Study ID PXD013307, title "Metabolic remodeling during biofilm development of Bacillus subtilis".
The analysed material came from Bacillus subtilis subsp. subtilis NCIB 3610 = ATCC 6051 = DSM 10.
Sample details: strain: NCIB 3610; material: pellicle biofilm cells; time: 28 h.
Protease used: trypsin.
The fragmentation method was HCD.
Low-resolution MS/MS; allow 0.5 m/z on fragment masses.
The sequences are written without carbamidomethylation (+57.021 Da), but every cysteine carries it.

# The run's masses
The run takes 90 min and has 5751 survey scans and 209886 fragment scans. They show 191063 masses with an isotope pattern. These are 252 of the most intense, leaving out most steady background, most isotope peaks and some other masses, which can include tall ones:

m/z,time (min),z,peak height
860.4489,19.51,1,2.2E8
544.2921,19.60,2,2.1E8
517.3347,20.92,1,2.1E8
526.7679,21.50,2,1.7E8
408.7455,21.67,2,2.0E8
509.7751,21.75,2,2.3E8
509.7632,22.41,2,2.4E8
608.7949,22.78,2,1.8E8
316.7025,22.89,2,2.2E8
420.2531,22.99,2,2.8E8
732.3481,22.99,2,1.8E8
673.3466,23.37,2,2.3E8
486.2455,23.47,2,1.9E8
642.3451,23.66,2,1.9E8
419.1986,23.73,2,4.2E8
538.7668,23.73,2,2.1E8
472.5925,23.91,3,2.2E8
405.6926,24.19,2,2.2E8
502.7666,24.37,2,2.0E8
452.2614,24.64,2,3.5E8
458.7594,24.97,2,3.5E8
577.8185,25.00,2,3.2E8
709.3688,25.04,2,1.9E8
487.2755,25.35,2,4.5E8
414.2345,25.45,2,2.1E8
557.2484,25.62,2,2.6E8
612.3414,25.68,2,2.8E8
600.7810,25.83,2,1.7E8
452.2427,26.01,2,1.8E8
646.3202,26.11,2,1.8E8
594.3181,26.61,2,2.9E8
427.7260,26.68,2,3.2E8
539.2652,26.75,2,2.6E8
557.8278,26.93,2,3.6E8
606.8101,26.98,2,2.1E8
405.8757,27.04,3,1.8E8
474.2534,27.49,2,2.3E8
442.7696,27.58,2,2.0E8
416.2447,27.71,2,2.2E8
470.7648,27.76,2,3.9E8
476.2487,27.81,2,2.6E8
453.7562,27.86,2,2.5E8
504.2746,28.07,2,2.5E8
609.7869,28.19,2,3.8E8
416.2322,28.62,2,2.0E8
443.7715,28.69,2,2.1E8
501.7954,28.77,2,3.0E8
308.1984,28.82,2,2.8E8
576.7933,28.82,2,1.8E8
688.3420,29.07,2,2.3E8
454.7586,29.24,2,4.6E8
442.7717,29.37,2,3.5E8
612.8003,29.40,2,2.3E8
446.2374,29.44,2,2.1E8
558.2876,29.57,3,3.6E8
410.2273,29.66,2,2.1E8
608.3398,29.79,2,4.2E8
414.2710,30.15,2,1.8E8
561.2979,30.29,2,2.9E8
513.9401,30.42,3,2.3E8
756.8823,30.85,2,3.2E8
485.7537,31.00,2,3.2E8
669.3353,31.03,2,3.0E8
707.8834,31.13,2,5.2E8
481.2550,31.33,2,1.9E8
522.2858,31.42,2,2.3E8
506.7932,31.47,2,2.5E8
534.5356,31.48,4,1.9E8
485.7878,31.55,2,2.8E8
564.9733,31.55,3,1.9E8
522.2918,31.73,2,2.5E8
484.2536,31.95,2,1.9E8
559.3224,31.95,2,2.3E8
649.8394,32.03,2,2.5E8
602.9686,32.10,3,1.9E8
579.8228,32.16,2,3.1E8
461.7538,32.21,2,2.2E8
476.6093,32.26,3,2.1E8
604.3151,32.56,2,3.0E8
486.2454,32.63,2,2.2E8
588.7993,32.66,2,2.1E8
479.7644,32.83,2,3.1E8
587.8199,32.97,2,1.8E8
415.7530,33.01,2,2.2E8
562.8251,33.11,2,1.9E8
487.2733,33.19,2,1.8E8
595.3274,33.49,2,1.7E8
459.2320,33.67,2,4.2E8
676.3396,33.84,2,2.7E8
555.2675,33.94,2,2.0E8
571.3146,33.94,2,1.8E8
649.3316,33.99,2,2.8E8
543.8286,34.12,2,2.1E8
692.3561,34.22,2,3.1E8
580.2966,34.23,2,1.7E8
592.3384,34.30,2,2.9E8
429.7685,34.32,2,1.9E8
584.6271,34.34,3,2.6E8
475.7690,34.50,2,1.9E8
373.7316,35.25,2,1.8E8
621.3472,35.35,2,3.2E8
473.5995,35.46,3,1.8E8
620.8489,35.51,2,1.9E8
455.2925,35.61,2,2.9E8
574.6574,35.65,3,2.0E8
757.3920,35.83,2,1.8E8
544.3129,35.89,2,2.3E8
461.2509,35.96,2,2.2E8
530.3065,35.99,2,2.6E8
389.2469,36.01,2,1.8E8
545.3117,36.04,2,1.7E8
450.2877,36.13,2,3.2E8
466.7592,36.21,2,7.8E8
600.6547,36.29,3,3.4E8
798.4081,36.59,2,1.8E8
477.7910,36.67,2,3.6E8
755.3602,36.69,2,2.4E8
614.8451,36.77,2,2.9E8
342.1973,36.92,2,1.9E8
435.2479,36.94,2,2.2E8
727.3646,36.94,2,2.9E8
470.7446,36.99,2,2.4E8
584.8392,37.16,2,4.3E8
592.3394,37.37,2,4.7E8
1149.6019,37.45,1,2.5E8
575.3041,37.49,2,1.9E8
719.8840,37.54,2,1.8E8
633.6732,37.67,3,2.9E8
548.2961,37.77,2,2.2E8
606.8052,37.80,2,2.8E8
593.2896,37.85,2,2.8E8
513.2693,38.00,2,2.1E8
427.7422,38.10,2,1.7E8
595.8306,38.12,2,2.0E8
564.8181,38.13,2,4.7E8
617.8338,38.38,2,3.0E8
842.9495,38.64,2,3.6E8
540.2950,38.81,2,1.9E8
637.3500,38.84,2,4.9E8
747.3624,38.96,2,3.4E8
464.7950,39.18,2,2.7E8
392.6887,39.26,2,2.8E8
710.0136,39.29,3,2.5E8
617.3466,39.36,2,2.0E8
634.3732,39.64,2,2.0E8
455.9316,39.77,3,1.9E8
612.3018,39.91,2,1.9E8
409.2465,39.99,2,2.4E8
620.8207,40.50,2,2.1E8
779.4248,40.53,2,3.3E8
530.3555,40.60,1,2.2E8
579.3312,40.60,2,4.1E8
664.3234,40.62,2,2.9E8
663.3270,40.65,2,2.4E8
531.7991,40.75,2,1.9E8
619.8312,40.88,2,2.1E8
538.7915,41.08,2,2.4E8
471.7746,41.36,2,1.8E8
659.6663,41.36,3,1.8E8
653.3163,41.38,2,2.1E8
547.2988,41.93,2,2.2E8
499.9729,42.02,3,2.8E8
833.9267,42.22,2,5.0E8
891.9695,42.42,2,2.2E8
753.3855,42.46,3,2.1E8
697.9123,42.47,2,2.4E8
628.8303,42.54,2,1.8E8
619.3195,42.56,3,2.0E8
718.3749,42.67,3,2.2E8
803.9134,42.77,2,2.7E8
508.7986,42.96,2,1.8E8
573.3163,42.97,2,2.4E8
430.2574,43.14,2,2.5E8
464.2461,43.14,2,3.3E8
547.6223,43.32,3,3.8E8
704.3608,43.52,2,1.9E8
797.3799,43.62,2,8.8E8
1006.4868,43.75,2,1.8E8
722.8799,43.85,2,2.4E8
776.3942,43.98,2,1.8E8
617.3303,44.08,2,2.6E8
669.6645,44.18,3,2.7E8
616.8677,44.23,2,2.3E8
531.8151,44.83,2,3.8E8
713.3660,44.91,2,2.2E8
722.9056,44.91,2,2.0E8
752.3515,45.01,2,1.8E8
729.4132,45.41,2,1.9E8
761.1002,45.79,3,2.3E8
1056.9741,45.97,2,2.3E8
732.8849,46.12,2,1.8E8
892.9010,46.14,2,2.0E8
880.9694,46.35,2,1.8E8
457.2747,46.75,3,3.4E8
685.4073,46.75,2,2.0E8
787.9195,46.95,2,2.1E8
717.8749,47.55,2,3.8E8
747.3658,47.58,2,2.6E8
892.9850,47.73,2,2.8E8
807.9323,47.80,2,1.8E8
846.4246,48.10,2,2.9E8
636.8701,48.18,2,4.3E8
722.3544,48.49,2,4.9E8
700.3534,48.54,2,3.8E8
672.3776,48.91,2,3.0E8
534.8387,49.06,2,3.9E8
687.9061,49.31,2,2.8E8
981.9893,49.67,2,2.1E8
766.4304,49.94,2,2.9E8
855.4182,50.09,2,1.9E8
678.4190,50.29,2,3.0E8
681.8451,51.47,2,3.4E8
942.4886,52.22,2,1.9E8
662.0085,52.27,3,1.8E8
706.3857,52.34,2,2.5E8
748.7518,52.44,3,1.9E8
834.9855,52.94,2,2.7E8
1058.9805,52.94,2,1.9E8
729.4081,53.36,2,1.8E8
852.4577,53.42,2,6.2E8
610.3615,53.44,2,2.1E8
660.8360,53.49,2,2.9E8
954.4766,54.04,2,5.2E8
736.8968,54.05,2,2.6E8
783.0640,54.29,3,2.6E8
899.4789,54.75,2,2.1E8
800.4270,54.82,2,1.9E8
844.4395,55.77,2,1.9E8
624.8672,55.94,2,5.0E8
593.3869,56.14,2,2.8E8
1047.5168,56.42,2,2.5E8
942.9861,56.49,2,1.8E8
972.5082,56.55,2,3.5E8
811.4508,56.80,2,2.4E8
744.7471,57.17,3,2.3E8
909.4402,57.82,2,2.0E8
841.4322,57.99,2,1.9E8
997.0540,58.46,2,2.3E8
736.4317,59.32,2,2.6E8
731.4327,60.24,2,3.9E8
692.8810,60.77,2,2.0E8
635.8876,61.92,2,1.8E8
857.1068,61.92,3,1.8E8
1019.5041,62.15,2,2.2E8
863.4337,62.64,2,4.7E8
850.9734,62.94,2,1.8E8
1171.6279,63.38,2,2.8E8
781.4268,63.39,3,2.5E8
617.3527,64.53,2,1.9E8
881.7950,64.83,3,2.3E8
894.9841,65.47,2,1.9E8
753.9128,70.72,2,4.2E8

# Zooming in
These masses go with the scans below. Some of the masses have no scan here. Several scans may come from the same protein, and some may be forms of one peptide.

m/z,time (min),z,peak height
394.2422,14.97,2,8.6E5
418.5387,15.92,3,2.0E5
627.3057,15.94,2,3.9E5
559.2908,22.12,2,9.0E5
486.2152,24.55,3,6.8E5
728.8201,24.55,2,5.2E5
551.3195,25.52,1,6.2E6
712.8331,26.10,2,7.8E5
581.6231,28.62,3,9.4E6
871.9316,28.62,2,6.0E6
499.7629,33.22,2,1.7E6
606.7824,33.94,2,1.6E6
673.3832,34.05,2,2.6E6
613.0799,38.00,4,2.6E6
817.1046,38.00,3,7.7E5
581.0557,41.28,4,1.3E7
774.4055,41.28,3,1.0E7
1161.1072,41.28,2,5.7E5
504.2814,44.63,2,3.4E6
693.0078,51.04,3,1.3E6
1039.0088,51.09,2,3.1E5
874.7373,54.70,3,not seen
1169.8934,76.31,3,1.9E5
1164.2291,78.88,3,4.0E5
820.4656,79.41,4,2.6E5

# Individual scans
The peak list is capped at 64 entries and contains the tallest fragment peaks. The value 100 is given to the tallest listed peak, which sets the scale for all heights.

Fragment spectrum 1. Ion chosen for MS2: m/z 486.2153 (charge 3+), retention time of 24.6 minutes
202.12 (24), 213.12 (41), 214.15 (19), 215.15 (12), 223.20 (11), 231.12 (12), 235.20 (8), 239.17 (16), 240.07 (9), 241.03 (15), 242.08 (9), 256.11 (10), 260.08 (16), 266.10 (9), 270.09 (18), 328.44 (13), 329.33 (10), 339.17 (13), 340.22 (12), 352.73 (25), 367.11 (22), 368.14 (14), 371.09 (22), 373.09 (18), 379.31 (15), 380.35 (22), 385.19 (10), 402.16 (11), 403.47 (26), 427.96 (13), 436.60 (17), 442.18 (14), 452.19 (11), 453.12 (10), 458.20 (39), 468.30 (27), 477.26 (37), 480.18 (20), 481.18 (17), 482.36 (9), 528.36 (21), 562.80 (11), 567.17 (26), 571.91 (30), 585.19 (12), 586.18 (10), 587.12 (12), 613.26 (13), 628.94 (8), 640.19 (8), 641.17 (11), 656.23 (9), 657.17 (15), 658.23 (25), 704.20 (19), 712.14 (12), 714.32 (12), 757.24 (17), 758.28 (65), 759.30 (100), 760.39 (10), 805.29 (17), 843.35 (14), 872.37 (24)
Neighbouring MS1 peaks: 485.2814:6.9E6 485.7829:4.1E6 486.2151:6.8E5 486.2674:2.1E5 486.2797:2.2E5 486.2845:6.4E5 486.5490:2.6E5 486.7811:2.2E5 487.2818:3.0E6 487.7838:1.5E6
Marked peaks:
b_2	202.12
y_5^2 or y_8^3	352.73
b_4	402.16
y_6^2	403.47
y_8^2	528.36
y_4	567.17
y_9^2	571.91
y_5	704.20
y_6	805.29
What it could be:
- SNISSYTHCMTR	0.99
Protein: Putative PTS system EIIBC component YbbF (ybbF, Q797S1)

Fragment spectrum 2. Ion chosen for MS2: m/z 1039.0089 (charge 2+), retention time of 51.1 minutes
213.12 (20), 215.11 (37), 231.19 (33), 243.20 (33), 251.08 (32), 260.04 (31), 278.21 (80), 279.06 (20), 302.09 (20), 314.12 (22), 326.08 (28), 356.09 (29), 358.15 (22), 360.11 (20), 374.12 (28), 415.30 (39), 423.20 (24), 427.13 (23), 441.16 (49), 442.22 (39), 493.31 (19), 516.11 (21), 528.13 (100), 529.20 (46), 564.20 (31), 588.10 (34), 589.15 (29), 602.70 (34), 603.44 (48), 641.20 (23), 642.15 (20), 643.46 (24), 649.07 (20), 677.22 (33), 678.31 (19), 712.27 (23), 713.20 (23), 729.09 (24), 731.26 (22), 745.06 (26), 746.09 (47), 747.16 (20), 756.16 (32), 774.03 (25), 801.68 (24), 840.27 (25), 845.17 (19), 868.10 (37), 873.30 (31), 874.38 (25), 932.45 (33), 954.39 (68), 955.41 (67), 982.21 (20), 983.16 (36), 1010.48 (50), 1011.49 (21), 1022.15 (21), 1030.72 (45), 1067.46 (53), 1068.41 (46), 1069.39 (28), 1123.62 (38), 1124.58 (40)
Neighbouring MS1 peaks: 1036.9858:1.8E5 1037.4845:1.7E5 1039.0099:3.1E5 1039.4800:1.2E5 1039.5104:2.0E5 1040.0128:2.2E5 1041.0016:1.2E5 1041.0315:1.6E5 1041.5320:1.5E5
Marked peaks:
b_2	215.11
y_2-H2O	260.04
y_2	278.21
b_3-H2O	326.08
y_3-H2O	423.20
y_3	441.16
y_4	528.13
y_4 isotope	529.20
b_5	588.10
y_10^2	602.70
y_5	641.20
y_6	712.27
y_7	840.27
b_7	873.30
y_8	954.39
b_8	1010.48
b_8 isotope	1011.49
y_9	1067.46
b_9	1123.62
What it could be:
- LTEEDWVHINQALSYMK	0.99
Protein: Petrobactin import ATP-binding protein YclP (yclP, P94420)

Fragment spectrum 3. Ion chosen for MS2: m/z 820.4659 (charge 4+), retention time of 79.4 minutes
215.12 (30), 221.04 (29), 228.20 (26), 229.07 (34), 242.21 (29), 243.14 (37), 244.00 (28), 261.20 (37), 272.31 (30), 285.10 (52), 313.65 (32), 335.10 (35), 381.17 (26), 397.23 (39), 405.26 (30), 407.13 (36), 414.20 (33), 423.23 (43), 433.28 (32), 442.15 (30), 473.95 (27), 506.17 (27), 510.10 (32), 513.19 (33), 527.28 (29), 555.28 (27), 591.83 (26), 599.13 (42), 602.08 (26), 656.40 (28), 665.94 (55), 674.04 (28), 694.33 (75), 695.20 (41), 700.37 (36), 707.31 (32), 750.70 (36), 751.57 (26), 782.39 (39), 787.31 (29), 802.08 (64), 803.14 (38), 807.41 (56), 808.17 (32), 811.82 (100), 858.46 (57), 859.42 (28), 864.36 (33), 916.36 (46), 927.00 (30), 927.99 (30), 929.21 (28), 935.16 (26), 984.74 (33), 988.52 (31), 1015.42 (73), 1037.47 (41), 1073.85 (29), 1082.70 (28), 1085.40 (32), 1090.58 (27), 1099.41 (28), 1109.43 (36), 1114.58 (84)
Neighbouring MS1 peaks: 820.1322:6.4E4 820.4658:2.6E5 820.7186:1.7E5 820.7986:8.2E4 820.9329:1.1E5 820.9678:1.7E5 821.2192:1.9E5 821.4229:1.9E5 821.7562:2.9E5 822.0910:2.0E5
Marked peaks:
b_2	242.21
y_3	381.17
b_4	414.20
y_5-NH3 or b_10^2	506.17
b_5	513.19
b_13^2	656.40
b_8	782.39
y_16^2	807.41
y_17^2	864.36
y_19^2	984.74
y_21-H2O^2	1090.58
What it could be:
- KLDGVLGVVEAETLQIILGTGVVNHVTAAFSK	0.98
Protein: Putative PTS system EIIBC component YbbF (ybbF, Q797S1)

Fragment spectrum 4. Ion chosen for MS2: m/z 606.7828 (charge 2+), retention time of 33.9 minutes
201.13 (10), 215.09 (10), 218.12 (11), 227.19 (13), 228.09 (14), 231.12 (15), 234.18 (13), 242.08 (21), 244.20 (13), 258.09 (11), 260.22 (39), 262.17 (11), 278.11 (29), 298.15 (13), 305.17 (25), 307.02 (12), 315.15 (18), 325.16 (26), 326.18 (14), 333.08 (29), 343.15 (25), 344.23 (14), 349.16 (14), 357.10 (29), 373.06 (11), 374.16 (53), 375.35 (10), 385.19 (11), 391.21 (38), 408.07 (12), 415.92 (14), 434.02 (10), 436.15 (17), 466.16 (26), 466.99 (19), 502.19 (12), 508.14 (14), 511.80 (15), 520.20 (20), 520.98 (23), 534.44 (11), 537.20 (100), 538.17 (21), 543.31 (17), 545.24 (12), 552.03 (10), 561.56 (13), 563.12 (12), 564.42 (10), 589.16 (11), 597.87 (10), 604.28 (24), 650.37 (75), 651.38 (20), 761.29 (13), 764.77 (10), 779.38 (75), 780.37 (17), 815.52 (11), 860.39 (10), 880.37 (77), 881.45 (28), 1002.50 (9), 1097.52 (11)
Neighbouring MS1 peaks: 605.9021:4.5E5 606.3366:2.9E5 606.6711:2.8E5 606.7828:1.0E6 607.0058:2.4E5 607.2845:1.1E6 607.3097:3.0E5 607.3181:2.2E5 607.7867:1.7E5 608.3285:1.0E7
Marked peaks:
y_2	260.22
b_3	333.08
y_3	374.16
y_3 isotope	375.35
b_4	434.02
y_4-NH3	520.20
y_4	537.20
y_4 isotope	538.17
b_5	563.12
p-H2O^2	597.87
y_5	650.37
y_5 isotope	651.38
y_6	779.38
y_6 isotope	780.37
y_7	880.37
y_7 isotope	881.45
y_9	1097.52
What it could be:
- N[Deamidated]GCTEIYNLK	0.99
Protein: Uncharacterized protein YqhL (yqhL, P54510)

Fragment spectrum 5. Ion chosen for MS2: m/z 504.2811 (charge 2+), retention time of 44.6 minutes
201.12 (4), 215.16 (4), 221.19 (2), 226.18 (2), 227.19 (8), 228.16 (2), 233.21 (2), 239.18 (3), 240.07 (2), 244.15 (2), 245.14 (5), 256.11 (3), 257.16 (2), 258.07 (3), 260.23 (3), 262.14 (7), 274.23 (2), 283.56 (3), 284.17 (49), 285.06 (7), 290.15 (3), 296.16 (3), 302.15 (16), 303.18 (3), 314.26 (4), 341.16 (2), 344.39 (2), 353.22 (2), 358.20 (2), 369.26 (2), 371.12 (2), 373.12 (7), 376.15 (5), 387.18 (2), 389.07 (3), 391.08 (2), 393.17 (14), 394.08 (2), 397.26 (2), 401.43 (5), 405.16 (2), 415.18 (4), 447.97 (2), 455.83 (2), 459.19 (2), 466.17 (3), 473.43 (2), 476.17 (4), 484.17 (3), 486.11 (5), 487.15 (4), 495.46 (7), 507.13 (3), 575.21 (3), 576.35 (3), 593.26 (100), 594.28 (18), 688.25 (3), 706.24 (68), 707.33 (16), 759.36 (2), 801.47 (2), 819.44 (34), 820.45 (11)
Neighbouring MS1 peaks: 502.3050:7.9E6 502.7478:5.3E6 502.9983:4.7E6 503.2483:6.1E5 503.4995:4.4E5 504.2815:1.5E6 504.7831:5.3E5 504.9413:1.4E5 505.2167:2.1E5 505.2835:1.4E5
Marked peaks:
y_2	262.14
a_3	274.23
b_3-H2O	284.17
b_3	302.15
y_3-NH3	376.15
a_4	387.18
y_3	393.17
y_3 isotope	394.08
b_4-H2O	397.26
b_4	415.18
b_5-H2O	484.17
y_5-H2O	575.21
y_5	593.26
y_5 isotope	594.28
y_6	706.24
y_6 isotope	707.33
y_7	819.44
y_7 isotope	820.45
What it could be:
- STLLSIMSR	0.99
Protein: Petrobactin import ATP-binding protein YclP (yclP, P94420)

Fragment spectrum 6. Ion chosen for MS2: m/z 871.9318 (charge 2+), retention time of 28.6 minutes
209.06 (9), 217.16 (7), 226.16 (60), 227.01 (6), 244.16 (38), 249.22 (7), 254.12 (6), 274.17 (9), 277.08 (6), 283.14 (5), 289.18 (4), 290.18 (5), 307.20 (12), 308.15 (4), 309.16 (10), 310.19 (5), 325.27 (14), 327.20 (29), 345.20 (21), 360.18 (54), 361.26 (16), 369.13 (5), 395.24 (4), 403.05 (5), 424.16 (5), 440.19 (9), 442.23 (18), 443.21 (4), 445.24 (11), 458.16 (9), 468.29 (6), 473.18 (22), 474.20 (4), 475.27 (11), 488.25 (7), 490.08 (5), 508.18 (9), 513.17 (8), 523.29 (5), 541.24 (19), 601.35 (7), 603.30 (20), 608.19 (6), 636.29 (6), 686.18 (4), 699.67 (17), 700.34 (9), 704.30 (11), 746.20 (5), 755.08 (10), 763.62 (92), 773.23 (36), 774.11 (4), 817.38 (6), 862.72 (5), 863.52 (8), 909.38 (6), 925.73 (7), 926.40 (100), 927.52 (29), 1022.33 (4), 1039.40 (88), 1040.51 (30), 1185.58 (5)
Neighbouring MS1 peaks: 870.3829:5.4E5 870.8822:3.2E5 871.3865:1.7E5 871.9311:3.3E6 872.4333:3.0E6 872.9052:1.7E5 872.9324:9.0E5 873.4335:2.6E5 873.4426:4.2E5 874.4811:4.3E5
Marked peaks:
b_2	217.16
y_2	274.17
b_3-H2O	327.20
b_3	345.20
b_4-H2O	424.16
b_4	442.23
b_4 isotope	443.21
y_4-NH3	458.16
y_4	475.27
b_5-H2O	523.29
b_5	541.24
y_5	603.30
y_11^2	700.34
b_6	704.30
y_12-H2O^2	755.08
b_7	817.38
y_7-NH3	909.38
y_7	926.40
y_7 isotope	927.52
y_8	1039.40
y_8 isotope	1040.51
y_9-NH3	1185.58
What it could be:
- TDKPVYLYCQNSVR	0.99
Protein: Uncharacterized protein YqhL (yqhL, P54510)

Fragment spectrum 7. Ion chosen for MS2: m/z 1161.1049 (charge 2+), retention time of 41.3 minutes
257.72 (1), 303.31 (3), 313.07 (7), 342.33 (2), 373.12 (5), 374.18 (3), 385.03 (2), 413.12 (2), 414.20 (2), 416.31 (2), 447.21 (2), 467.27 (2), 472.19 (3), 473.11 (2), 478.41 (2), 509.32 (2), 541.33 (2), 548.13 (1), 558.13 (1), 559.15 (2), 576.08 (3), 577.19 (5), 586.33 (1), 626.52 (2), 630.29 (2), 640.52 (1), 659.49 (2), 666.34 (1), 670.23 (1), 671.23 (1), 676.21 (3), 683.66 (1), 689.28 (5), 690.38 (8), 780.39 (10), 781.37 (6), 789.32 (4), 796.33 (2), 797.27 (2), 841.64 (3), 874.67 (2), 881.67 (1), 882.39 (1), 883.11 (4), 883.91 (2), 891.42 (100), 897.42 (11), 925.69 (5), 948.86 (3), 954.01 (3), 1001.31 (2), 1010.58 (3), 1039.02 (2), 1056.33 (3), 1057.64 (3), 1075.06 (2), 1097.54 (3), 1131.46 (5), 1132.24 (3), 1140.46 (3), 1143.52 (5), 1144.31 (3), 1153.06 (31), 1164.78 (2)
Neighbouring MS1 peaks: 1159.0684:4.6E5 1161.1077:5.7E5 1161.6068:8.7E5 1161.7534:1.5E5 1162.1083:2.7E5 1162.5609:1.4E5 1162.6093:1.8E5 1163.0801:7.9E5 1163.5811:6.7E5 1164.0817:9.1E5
Marked peaks:
y_3	303.31
b_3	313.07
y_8	780.39
y_8 isotope	781.37
b_7	796.33
y_16^2 or y_9-H2O	891.42
a_8	897.42
p-NH3^2	1153.06
What it could be:
- AQLIDVREPNEFEGGHILGAR	0.99
Protein: Uncharacterized protein YqhL (yqhL, P54510)

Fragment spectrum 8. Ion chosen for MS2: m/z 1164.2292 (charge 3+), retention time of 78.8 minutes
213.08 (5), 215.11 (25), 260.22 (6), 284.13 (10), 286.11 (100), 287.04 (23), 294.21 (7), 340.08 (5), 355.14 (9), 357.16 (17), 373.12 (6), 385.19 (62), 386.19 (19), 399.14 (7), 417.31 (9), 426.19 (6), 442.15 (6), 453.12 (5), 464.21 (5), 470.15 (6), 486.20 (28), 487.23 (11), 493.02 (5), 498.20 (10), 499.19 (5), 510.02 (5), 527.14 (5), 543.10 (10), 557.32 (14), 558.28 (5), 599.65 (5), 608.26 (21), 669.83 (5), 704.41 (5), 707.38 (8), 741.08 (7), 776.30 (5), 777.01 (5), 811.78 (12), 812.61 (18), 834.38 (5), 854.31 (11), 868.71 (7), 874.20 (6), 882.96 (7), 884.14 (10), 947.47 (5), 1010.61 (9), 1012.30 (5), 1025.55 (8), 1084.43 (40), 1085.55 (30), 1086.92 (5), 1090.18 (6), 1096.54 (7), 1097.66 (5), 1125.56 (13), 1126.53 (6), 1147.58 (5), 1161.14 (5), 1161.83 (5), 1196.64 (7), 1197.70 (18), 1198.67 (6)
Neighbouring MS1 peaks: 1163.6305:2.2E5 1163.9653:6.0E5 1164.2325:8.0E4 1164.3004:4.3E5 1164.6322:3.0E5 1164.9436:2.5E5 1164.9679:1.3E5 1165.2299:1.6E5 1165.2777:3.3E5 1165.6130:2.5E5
Marked peaks:
b_3	284.13
y_2-NH3	286.11
y_3	417.31
y_9^2	543.10
b_10^2	557.32
y_14^2	854.31
b_9	1012.30
y_9	1084.43
y_9 isotope	1085.55
b_20^2	1147.58
y_10	1197.70
y_10 isotope	1198.67
What it could be:
- EGPPEEMIETSVLEEIYDMTIPIQTIDNQR	0.90
Protein: Petrobactin import ATP-binding protein YclP (yclP, P94420)

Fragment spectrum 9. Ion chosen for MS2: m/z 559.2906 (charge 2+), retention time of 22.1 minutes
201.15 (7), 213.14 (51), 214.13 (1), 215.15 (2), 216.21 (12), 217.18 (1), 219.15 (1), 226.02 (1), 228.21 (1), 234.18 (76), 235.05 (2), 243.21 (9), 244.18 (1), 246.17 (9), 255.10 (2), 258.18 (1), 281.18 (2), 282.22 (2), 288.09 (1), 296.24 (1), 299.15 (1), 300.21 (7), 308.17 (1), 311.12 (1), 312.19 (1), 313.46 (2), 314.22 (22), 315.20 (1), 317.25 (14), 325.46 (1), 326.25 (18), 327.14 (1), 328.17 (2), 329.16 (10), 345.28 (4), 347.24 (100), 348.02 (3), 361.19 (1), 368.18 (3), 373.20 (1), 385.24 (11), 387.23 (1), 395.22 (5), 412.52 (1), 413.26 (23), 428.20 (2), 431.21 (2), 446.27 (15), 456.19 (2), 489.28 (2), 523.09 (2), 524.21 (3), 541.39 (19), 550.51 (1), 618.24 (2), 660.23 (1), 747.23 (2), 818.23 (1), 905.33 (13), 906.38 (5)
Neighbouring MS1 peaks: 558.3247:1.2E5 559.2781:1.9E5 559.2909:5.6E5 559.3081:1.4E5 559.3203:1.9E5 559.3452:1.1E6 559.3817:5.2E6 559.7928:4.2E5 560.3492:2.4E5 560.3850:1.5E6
Marked peaks:
b_2	213.14
y_2	246.17
b_3-H2O	282.22
b_3	300.21
y_7	747.23
y_9	905.33
y_9 isotope	906.38
What it could be:
- LVSAEEGADVK	0.90
Protein: Putative PTS system EIIBC component YbbF (ybbF, Q797S1)

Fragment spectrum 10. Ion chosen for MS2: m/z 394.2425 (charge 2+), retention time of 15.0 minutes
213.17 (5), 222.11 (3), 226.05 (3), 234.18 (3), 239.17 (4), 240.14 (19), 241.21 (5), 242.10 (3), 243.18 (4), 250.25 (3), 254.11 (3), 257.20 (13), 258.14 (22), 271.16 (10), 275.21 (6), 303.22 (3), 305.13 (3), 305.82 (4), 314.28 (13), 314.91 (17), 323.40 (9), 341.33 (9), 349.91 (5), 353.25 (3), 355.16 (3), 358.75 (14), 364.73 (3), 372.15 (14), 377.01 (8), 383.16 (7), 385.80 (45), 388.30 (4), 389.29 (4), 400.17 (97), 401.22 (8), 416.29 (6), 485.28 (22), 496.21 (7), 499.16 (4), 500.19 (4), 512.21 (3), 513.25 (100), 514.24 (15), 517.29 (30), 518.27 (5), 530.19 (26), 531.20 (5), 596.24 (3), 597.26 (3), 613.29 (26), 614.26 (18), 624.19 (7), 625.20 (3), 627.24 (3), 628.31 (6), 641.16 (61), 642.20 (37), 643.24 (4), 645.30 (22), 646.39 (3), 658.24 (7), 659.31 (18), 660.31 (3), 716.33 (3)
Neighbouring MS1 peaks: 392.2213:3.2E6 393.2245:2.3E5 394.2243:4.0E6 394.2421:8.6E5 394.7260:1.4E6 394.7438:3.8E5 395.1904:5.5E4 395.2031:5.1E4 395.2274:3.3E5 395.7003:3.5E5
Marked peaks:
a_3	243.18
b_3-NH3	254.11
b_3	271.16
y_2	303.22
y_5^2	323.40
b_4-NH3	355.16
y_6^2	358.75
b_4	372.15
y_3	416.29
b_5	485.28
y_4	517.29
y_4 isotope	518.27
y_5-NH3	628.31
b_6	641.16
y_5	645.30
y_5 isotope	646.39
y_6	716.33
What it could be:
- AAQTLRK	0.90
Protein: Uncharacterized protein YqhL (yqhL, P54510)

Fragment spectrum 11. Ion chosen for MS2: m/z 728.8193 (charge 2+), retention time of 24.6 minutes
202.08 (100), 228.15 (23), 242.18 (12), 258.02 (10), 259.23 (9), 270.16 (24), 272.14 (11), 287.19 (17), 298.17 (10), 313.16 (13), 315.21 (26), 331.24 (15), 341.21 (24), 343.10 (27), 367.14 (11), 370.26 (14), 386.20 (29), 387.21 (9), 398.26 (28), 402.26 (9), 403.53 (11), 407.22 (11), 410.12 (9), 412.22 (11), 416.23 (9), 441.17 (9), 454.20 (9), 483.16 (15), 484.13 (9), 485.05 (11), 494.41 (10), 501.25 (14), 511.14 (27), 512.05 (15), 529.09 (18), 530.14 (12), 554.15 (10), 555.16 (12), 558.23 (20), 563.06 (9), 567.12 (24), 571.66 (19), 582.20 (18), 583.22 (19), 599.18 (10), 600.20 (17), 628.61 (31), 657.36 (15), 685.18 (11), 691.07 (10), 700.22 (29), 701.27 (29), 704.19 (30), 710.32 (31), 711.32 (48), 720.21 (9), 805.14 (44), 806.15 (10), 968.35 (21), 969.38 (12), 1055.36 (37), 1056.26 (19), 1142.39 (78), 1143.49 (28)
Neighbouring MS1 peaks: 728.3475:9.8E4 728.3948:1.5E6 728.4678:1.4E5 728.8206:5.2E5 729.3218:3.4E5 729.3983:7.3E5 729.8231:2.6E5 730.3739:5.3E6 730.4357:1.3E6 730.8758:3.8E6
The same neutral mass as scan 1, in a different charge state and at about the same time. Shared peaks include scan 1's b_2, b_4, y_4, y_5, y_6 and y_9^2.
Marked peaks:
b_2	202.08
a_3	287.19
b_3	315.21
b_4	402.26
y_3	407.22
y_4	567.12
y_9^2	571.66
y_10^2	628.61
y_11^2	685.18
y_5	704.19
y_6	805.14
y_6 isotope	806.15
y_7	968.35
y_7 isotope	969.38
y_8	1055.36
y_8 isotope	1056.26
y_9	1142.39
y_9 isotope	1143.49
What it could be:
- SNISSYTHCMTR	0.99
Protein: Putative PTS system EIIBC component YbbF (ybbF, Q797S1)

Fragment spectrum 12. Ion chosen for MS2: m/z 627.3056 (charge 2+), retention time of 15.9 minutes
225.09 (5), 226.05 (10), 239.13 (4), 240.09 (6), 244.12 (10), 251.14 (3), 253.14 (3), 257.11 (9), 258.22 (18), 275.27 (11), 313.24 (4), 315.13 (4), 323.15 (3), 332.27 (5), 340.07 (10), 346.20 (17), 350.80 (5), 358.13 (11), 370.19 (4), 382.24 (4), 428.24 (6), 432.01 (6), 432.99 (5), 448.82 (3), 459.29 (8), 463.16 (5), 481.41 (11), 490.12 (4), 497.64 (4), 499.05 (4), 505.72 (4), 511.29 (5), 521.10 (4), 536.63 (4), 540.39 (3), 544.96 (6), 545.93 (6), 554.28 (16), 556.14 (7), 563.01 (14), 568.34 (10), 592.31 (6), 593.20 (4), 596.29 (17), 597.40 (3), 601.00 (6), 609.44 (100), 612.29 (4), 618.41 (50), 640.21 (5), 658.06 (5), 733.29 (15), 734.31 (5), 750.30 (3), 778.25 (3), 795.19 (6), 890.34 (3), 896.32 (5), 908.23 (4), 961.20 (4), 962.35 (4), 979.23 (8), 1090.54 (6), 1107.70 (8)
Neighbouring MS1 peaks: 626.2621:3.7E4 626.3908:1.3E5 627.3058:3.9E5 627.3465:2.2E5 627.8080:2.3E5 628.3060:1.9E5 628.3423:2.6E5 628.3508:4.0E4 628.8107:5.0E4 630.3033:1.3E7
Marked peaks:
b_2-H2O	226.05
b_2	244.12
y_2-H2O	257.11
y_2-NH3	258.22
y_2	275.27
b_3-H2O	340.07
y_3	346.20
b_3	358.13
y_4	459.29
b_4	521.10
y_9^2	563.01
y_5	596.29
y_5 isotope	597.40
p-H2O^2	618.41
b_5-H2O	640.21
y_6	733.29
y_6 isotope	734.31
b_6-NH3	778.25
b_6	795.19
b_7-H2O	890.34
y_7	896.32
b_8	979.23
b_9-NH3	1090.54
What it could be:
- ENNYHHLAQK	0.99
Protein: Putative PTS system EIIBC component YbbF (ybbF, Q797S1)

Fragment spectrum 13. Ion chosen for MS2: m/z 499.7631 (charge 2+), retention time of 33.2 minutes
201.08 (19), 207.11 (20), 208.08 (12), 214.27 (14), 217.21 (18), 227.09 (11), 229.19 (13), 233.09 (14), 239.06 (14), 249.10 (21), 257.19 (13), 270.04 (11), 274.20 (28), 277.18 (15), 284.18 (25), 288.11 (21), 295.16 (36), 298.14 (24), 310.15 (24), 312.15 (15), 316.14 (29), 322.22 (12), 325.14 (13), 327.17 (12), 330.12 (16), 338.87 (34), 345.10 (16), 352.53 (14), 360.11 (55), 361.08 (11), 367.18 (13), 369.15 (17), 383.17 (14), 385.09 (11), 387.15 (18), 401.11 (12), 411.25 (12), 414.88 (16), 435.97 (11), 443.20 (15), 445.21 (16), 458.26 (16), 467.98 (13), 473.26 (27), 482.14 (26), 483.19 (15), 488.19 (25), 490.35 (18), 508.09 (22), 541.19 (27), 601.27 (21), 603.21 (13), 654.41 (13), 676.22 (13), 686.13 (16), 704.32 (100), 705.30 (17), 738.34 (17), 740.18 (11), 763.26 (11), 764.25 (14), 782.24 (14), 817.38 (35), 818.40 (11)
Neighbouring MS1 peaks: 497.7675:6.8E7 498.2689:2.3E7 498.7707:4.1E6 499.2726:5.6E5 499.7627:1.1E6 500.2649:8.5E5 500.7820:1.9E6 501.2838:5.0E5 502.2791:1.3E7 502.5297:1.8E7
Against scan 6, the neutral mass is about 744.34 Da lighter. Recurring here: that scan's b_3, b_5, b_6 and b_7. Moved by the same mass: that scan's y_8 to 295.16 (y_2 here).
Marked peaks:
y_2	295.16
b_3-H2O	327.17
b_3	345.10
y_3	458.26
b_5	541.19
y_5	654.41
b_6	704.32
b_6 isotope	705.30
b_7	817.38
b_7 isotope	818.40
What it could be:
- TDKPVYLY	0.95
Protein: Uncharacterized protein YqhL (yqhL, P54510)

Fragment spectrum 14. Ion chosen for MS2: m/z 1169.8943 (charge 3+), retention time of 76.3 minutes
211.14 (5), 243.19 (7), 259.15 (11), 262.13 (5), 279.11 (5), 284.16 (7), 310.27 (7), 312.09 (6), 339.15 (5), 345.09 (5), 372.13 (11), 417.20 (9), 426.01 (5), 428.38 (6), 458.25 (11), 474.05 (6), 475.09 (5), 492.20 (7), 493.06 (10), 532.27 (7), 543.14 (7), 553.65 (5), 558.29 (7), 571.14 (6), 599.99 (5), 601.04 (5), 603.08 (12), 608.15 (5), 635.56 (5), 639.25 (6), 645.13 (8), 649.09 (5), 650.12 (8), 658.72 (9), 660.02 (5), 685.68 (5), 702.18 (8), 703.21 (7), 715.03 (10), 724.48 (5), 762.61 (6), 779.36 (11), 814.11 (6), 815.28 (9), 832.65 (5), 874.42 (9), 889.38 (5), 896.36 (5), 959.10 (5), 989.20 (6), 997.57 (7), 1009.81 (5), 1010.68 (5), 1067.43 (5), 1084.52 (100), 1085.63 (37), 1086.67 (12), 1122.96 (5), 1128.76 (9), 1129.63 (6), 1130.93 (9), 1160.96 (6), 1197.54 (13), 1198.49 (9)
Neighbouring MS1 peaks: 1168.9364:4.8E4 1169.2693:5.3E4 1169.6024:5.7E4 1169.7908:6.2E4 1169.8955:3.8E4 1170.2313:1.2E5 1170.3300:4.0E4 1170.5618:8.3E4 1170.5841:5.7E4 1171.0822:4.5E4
Marked peaks:
b_3	284.16
y_3	417.20
b_5-H2O	492.20
y_4	532.27
b_6	639.25
b_13^2	715.03
b_14^2	779.36
y_7	874.42
y_9	1084.52
y_9 isotope	1085.63
y_10	1197.54
What it could be:
- EGPPEEM[Oxidation]IETSVLEEIYDMTIPIQTIDNQR with an M+1 precursor	0.85
- EGPPEEMIETSVLEEIYDM[Oxidation]TIPIQTIDNQR with an M+1 precursor	0.05
The peaks do not settle the modification site.
Protein: Petrobactin import ATP-binding protein YclP (yclP, P94420)

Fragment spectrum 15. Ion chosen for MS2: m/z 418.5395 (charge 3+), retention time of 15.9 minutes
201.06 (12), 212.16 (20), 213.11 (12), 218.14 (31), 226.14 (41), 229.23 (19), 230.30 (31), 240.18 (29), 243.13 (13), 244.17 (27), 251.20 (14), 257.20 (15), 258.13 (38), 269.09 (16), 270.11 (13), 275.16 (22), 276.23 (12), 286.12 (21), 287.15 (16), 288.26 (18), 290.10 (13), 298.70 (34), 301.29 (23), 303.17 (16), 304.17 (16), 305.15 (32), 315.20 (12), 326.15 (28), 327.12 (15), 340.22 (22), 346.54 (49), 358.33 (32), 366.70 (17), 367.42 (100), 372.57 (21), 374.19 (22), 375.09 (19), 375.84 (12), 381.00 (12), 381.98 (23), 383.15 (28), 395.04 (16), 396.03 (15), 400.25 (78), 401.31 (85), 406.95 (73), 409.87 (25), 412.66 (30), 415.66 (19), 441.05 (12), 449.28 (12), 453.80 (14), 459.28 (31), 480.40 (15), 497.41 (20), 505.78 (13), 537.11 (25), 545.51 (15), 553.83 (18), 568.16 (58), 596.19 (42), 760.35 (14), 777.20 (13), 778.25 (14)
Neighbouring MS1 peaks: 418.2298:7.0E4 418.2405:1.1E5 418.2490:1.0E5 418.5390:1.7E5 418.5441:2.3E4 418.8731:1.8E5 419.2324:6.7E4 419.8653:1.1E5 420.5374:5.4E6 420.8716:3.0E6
Same neutral mass as scan 12, in a different charge state and at about the same time. The peaks in common include that scan's b_2, b_3, y_2, y_3, y_4 and y_5.
Marked peaks:
b_2-H2O	226.14
y_4^2	230.30
b_2	244.17
y_2-H2O	257.20
y_2	275.16
y_5^2	298.70
y_3	346.54
b_3	358.33
y_6^2	367.42
y_4	459.28
y_8^2	505.78
y_5	596.19
What it could be:
- ENNYHHLAQK	0.99
Protein: Putative PTS system EIIBC component YbbF (ybbF, Q797S1)

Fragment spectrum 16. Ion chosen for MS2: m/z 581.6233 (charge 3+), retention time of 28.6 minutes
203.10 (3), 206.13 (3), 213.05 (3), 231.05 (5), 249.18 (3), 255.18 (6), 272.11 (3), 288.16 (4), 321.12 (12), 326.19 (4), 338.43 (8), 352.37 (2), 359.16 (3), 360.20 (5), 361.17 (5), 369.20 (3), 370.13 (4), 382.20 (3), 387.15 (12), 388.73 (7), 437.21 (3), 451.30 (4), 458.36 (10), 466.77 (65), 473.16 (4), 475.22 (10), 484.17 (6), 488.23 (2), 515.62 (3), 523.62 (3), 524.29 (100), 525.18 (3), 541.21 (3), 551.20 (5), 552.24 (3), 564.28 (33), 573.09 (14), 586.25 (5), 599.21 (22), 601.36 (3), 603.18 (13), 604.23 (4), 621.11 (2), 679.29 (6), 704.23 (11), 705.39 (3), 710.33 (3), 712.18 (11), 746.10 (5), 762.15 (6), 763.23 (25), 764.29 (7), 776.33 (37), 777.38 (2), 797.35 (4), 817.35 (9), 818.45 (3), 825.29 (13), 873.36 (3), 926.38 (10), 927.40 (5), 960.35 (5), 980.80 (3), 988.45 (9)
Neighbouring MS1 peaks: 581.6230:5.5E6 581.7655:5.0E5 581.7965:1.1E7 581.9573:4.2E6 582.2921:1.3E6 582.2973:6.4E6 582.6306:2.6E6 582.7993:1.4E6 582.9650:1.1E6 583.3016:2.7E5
Same neutral mass as scan 6, at another charge and at about the same time. The peaks in common include that scan's b_5, b_6, b_7, y_4, y_5 and y_7.
Marked peaks:
y_3	361.17
y_4	475.22
b_5	541.21
y_5-NH3	586.25
y_5	603.18
y_5 isotope	604.23
b_6	704.23
b_6 isotope	705.39
y_6	763.23
y_6 isotope	764.29
b_13-NH3^2 or b_13-H2O^2	776.33
b_7	817.35
b_7 isotope	818.45
y_7	926.38
y_7 isotope	927.40
What it could be:
- TDKPVYLYCQNSVR	0.99
Protein: Uncharacterized protein YqhL (yqhL, P54510)

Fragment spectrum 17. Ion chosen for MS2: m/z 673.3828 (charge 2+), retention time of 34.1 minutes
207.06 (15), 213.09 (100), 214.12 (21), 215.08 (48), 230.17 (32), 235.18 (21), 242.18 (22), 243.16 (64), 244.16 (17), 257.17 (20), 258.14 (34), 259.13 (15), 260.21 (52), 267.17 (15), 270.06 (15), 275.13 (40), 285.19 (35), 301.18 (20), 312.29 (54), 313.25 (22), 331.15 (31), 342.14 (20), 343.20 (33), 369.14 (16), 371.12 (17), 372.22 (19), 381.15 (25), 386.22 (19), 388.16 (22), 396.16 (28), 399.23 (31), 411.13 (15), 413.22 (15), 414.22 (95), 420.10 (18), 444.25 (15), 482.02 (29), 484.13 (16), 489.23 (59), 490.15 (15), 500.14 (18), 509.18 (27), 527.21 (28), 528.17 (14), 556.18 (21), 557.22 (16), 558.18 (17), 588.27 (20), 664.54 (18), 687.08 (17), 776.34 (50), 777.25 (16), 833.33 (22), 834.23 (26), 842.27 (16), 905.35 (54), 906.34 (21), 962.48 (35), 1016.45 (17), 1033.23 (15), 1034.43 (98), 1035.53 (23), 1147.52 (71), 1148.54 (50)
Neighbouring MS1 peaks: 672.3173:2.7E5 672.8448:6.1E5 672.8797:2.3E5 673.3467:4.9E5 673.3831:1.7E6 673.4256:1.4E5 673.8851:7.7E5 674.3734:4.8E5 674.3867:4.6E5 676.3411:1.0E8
Marked peaks:
y_2-H2O	257.17
y_2	275.13
b_3	312.29
y_3-NH3	371.12
y_3	388.16
a_4	413.22
y_4	489.23
y_4 isotope	490.15
y_5	588.27
p-H2O^2	664.54
y_7	776.34
y_7 isotope	777.25
y_8	905.35
y_8 isotope	906.34
y_9-H2O	1016.45
y_9	1034.43
y_9 isotope	1035.53
y_10	1147.52
y_10 isotope	1148.54
What it could be:
- VVLEETSVTIQK	0.99
Protein: Petrobactin import ATP-binding protein YclP (yclP, P94420)

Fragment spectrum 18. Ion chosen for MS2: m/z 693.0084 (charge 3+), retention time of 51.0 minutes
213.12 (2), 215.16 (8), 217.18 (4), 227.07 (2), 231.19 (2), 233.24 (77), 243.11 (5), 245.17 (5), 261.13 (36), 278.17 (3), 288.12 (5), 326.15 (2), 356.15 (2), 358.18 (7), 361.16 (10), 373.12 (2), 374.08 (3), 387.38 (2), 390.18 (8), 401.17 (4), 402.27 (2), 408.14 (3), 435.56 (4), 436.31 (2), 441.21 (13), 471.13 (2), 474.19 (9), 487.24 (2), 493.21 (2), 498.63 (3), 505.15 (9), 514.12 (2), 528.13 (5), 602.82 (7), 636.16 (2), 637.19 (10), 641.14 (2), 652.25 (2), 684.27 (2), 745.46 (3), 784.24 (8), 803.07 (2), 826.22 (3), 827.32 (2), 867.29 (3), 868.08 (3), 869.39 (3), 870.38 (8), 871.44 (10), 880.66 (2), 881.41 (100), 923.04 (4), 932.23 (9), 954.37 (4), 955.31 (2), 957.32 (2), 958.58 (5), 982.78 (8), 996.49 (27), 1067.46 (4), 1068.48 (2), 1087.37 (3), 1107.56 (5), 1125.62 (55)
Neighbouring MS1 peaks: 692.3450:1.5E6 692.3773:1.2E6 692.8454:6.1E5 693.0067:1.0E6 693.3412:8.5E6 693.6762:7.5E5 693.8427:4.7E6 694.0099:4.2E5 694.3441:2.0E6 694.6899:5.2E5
Same neutral mass as scan 2, at another charge and at about the same time. Recurring here: scan 2's b_2, y_2, y_3, y_4, y_8, y_9 and y_10^2.
Marked peaks:
b_2	215.16
y_2-NH3	261.13
y_2	278.17
b_3-H2O	326.15
y_3	441.21
y_4	528.13
y_10^2	602.82
y_12^2	745.46
y_13^2	803.07
y_15^2	932.23
y_8	954.37
y_8 isotope	955.31
y_16^2	982.78
y_9	1067.46
y_9 isotope	1068.48
What it could be:
- LTEEDWVHINQALSYMK	0.99
Protein: Petrobactin import ATP-binding protein YclP (yclP, P94420)

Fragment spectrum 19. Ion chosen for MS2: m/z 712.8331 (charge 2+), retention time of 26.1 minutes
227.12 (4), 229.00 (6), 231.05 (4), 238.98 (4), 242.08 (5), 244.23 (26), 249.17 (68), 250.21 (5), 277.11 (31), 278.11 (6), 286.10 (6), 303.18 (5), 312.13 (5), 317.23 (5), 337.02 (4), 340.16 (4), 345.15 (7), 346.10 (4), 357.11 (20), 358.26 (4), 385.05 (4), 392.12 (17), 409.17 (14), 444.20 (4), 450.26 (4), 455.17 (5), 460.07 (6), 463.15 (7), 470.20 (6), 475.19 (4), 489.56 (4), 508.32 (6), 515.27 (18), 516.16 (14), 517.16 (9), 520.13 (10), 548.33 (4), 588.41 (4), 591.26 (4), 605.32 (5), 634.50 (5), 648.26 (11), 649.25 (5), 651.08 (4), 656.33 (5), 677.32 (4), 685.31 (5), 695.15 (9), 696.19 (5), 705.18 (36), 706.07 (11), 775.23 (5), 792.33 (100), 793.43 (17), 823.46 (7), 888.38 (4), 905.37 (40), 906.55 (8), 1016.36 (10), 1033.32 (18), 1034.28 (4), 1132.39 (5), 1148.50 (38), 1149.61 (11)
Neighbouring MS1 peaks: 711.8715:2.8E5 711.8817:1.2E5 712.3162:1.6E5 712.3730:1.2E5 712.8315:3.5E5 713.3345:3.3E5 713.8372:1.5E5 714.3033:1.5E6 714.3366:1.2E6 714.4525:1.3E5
Marked peaks:
a_2	249.17
b_2	277.11
y_2-NH3	286.10
y_2	303.18
b_3	392.12
y_3	463.15
b_4	520.13
y_4	591.26
a_5	605.32
y_5	648.26
y_5 isotope	649.25
y_6	705.18
y_6 isotope	706.07
y_7-NH3	775.23
y_7	792.33
y_7 isotope	793.43
y_8-NH3	888.38
y_8	905.37
y_8 isotope	906.55
y_9-NH3	1016.36
y_9	1033.32
y_9 isotope	1034.28
y_10	1148.50
y_10 isotope	1149.61
What it could be:
- YLDQLSGGQCQR	0.99
Protein: Petrobactin import ATP-binding protein YclP (yclP, P94420)

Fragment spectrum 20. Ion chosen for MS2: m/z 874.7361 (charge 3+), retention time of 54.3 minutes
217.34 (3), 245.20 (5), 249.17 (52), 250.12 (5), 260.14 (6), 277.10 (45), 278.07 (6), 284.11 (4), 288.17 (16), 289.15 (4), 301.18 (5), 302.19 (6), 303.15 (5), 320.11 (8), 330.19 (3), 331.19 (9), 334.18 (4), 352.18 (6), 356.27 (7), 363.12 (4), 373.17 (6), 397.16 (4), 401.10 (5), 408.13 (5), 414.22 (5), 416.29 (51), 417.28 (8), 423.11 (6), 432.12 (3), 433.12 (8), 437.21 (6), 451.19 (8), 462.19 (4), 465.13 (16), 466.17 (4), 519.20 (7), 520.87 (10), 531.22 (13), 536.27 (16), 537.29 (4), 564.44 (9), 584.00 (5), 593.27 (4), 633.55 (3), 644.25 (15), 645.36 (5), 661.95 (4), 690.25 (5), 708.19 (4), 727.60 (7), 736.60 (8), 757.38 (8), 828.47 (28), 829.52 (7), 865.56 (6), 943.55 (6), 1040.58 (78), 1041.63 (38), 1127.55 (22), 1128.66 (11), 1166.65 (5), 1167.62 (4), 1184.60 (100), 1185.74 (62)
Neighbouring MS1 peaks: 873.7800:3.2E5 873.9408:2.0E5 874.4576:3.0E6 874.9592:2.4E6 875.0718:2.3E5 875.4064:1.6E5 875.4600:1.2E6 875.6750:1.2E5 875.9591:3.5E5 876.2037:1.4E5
Marked peaks: no assignments
What it could be: unassigned

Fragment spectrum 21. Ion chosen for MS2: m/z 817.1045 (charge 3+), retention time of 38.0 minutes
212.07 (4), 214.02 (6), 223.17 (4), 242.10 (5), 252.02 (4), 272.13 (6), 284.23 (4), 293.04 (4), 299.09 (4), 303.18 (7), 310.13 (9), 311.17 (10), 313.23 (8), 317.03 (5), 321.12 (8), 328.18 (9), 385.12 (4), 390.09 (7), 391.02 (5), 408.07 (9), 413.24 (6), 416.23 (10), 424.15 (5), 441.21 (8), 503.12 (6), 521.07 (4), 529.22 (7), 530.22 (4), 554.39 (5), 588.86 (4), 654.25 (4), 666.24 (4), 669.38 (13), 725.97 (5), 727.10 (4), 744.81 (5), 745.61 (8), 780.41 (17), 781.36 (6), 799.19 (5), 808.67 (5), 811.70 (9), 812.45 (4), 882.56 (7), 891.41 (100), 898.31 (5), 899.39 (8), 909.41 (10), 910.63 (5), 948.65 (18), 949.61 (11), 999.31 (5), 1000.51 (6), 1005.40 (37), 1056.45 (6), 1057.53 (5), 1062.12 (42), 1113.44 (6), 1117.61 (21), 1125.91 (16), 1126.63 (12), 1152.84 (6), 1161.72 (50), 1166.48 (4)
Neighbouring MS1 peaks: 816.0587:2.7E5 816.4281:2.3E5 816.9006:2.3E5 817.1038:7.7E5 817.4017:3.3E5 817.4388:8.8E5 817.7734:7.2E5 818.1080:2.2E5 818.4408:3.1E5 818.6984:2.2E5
Relative to scan 7, this peptide measures about 128.10 Da heavier. The peaks in common include scan 7's y_3 and y_8. Moved by the same mass: that scan's b_3 to 441.21 (b_4 here).
Marked peaks:
y_3	303.18
b_3-H2O	310.13
b_3-NH3	311.17
b_3	328.18
a_4	413.24
y_4	416.23
b_4	441.21
b_5	554.39
b_6	669.38
y_8	780.41
y_8 isotope	781.36
y_16^2	891.41
y_9	909.41
y_17^2	948.65
y_18^2	1005.40
y_10	1056.45
y_20^2	1125.91
What it could be:
- KAQLIDVREPNEFEGGHILGAR	0.99
Protein: Uncharacterized protein YqhL (yqhL, P54510)

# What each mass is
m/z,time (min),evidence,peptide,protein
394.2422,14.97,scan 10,AAQTLRK,yqhL
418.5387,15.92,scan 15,ENNYHHLAQK,ybbF
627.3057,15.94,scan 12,ENNYHHLAQK,ybbF
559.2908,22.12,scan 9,LVSAEEGADVK,ybbF
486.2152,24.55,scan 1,SNISSYTHCMTR,ybbF
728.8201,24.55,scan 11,SNISSYTHCMTR,ybbF
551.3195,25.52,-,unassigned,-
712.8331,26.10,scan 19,YLDQLSGGQCQR,yclP
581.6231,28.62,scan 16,TDKPVYLYCQNSVR,yqhL
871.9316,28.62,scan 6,TDKPVYLYCQNSVR,yqhL
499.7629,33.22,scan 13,TDKPVYLY,yqhL
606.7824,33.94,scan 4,N[Deamidated]GCTEIYNLK,yqhL
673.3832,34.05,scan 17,VVLEETSVTIQK,yclP
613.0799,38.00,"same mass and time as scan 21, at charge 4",KAQLIDVREPNEFEGGHILGAR,yqhL
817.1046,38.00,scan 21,KAQLIDVREPNEFEGGHILGAR,yqhL
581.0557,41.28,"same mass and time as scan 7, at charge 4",AQLIDVREPNEFEGGHILGAR,yqhL
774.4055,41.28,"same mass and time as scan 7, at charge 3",AQLIDVREPNEFEGGHILGAR,yqhL
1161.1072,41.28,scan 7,AQLIDVREPNEFEGGHILGAR,yqhL
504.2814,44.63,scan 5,STLLSIMSR,yclP
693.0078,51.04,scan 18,LTEEDWVHINQALSYMK,yclP
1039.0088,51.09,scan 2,LTEEDWVHINQALSYMK,yclP
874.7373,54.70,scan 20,unassigned,-
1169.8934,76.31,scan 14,EGPPEEM[Oxidation]IETSVLEEIYDMTIPIQTIDNQR with an M+1 precursor (site uncertain),yclP
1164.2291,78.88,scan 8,EGPPEEMIETSVLEEIYDMTIPIQTIDNQR,yclP
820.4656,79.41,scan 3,KLDGVLGVVEAETLQIILGTGVVNHVTAAFSK,ybbF

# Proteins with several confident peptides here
- Scans 1, 3, 9, 11, 12 and 15: 4 peptides of Putative PTS system EIIBC component YbbF (ybbF, Q797S1). These scans cover residues 4-13, 22-33 and 51-93 of its 455 residues.
- Scans 2, 5, 8, 14, 17, 18 and 19: 5 peptides of Petrobactin import ATP-binding protein YclP (yclP, P94420). These scans cover residues 15-26, 41-49, 108-124, 132-143 and 217-246 of its 252 residues.
- Scans 4, 6, 7, 10, 13, 16 and 21: 6 peptides of Uncharacterized protein YqhL (yqhL, P54510). These scans cover residues 42-63, 79-92 and 96-112 of its 126 residues.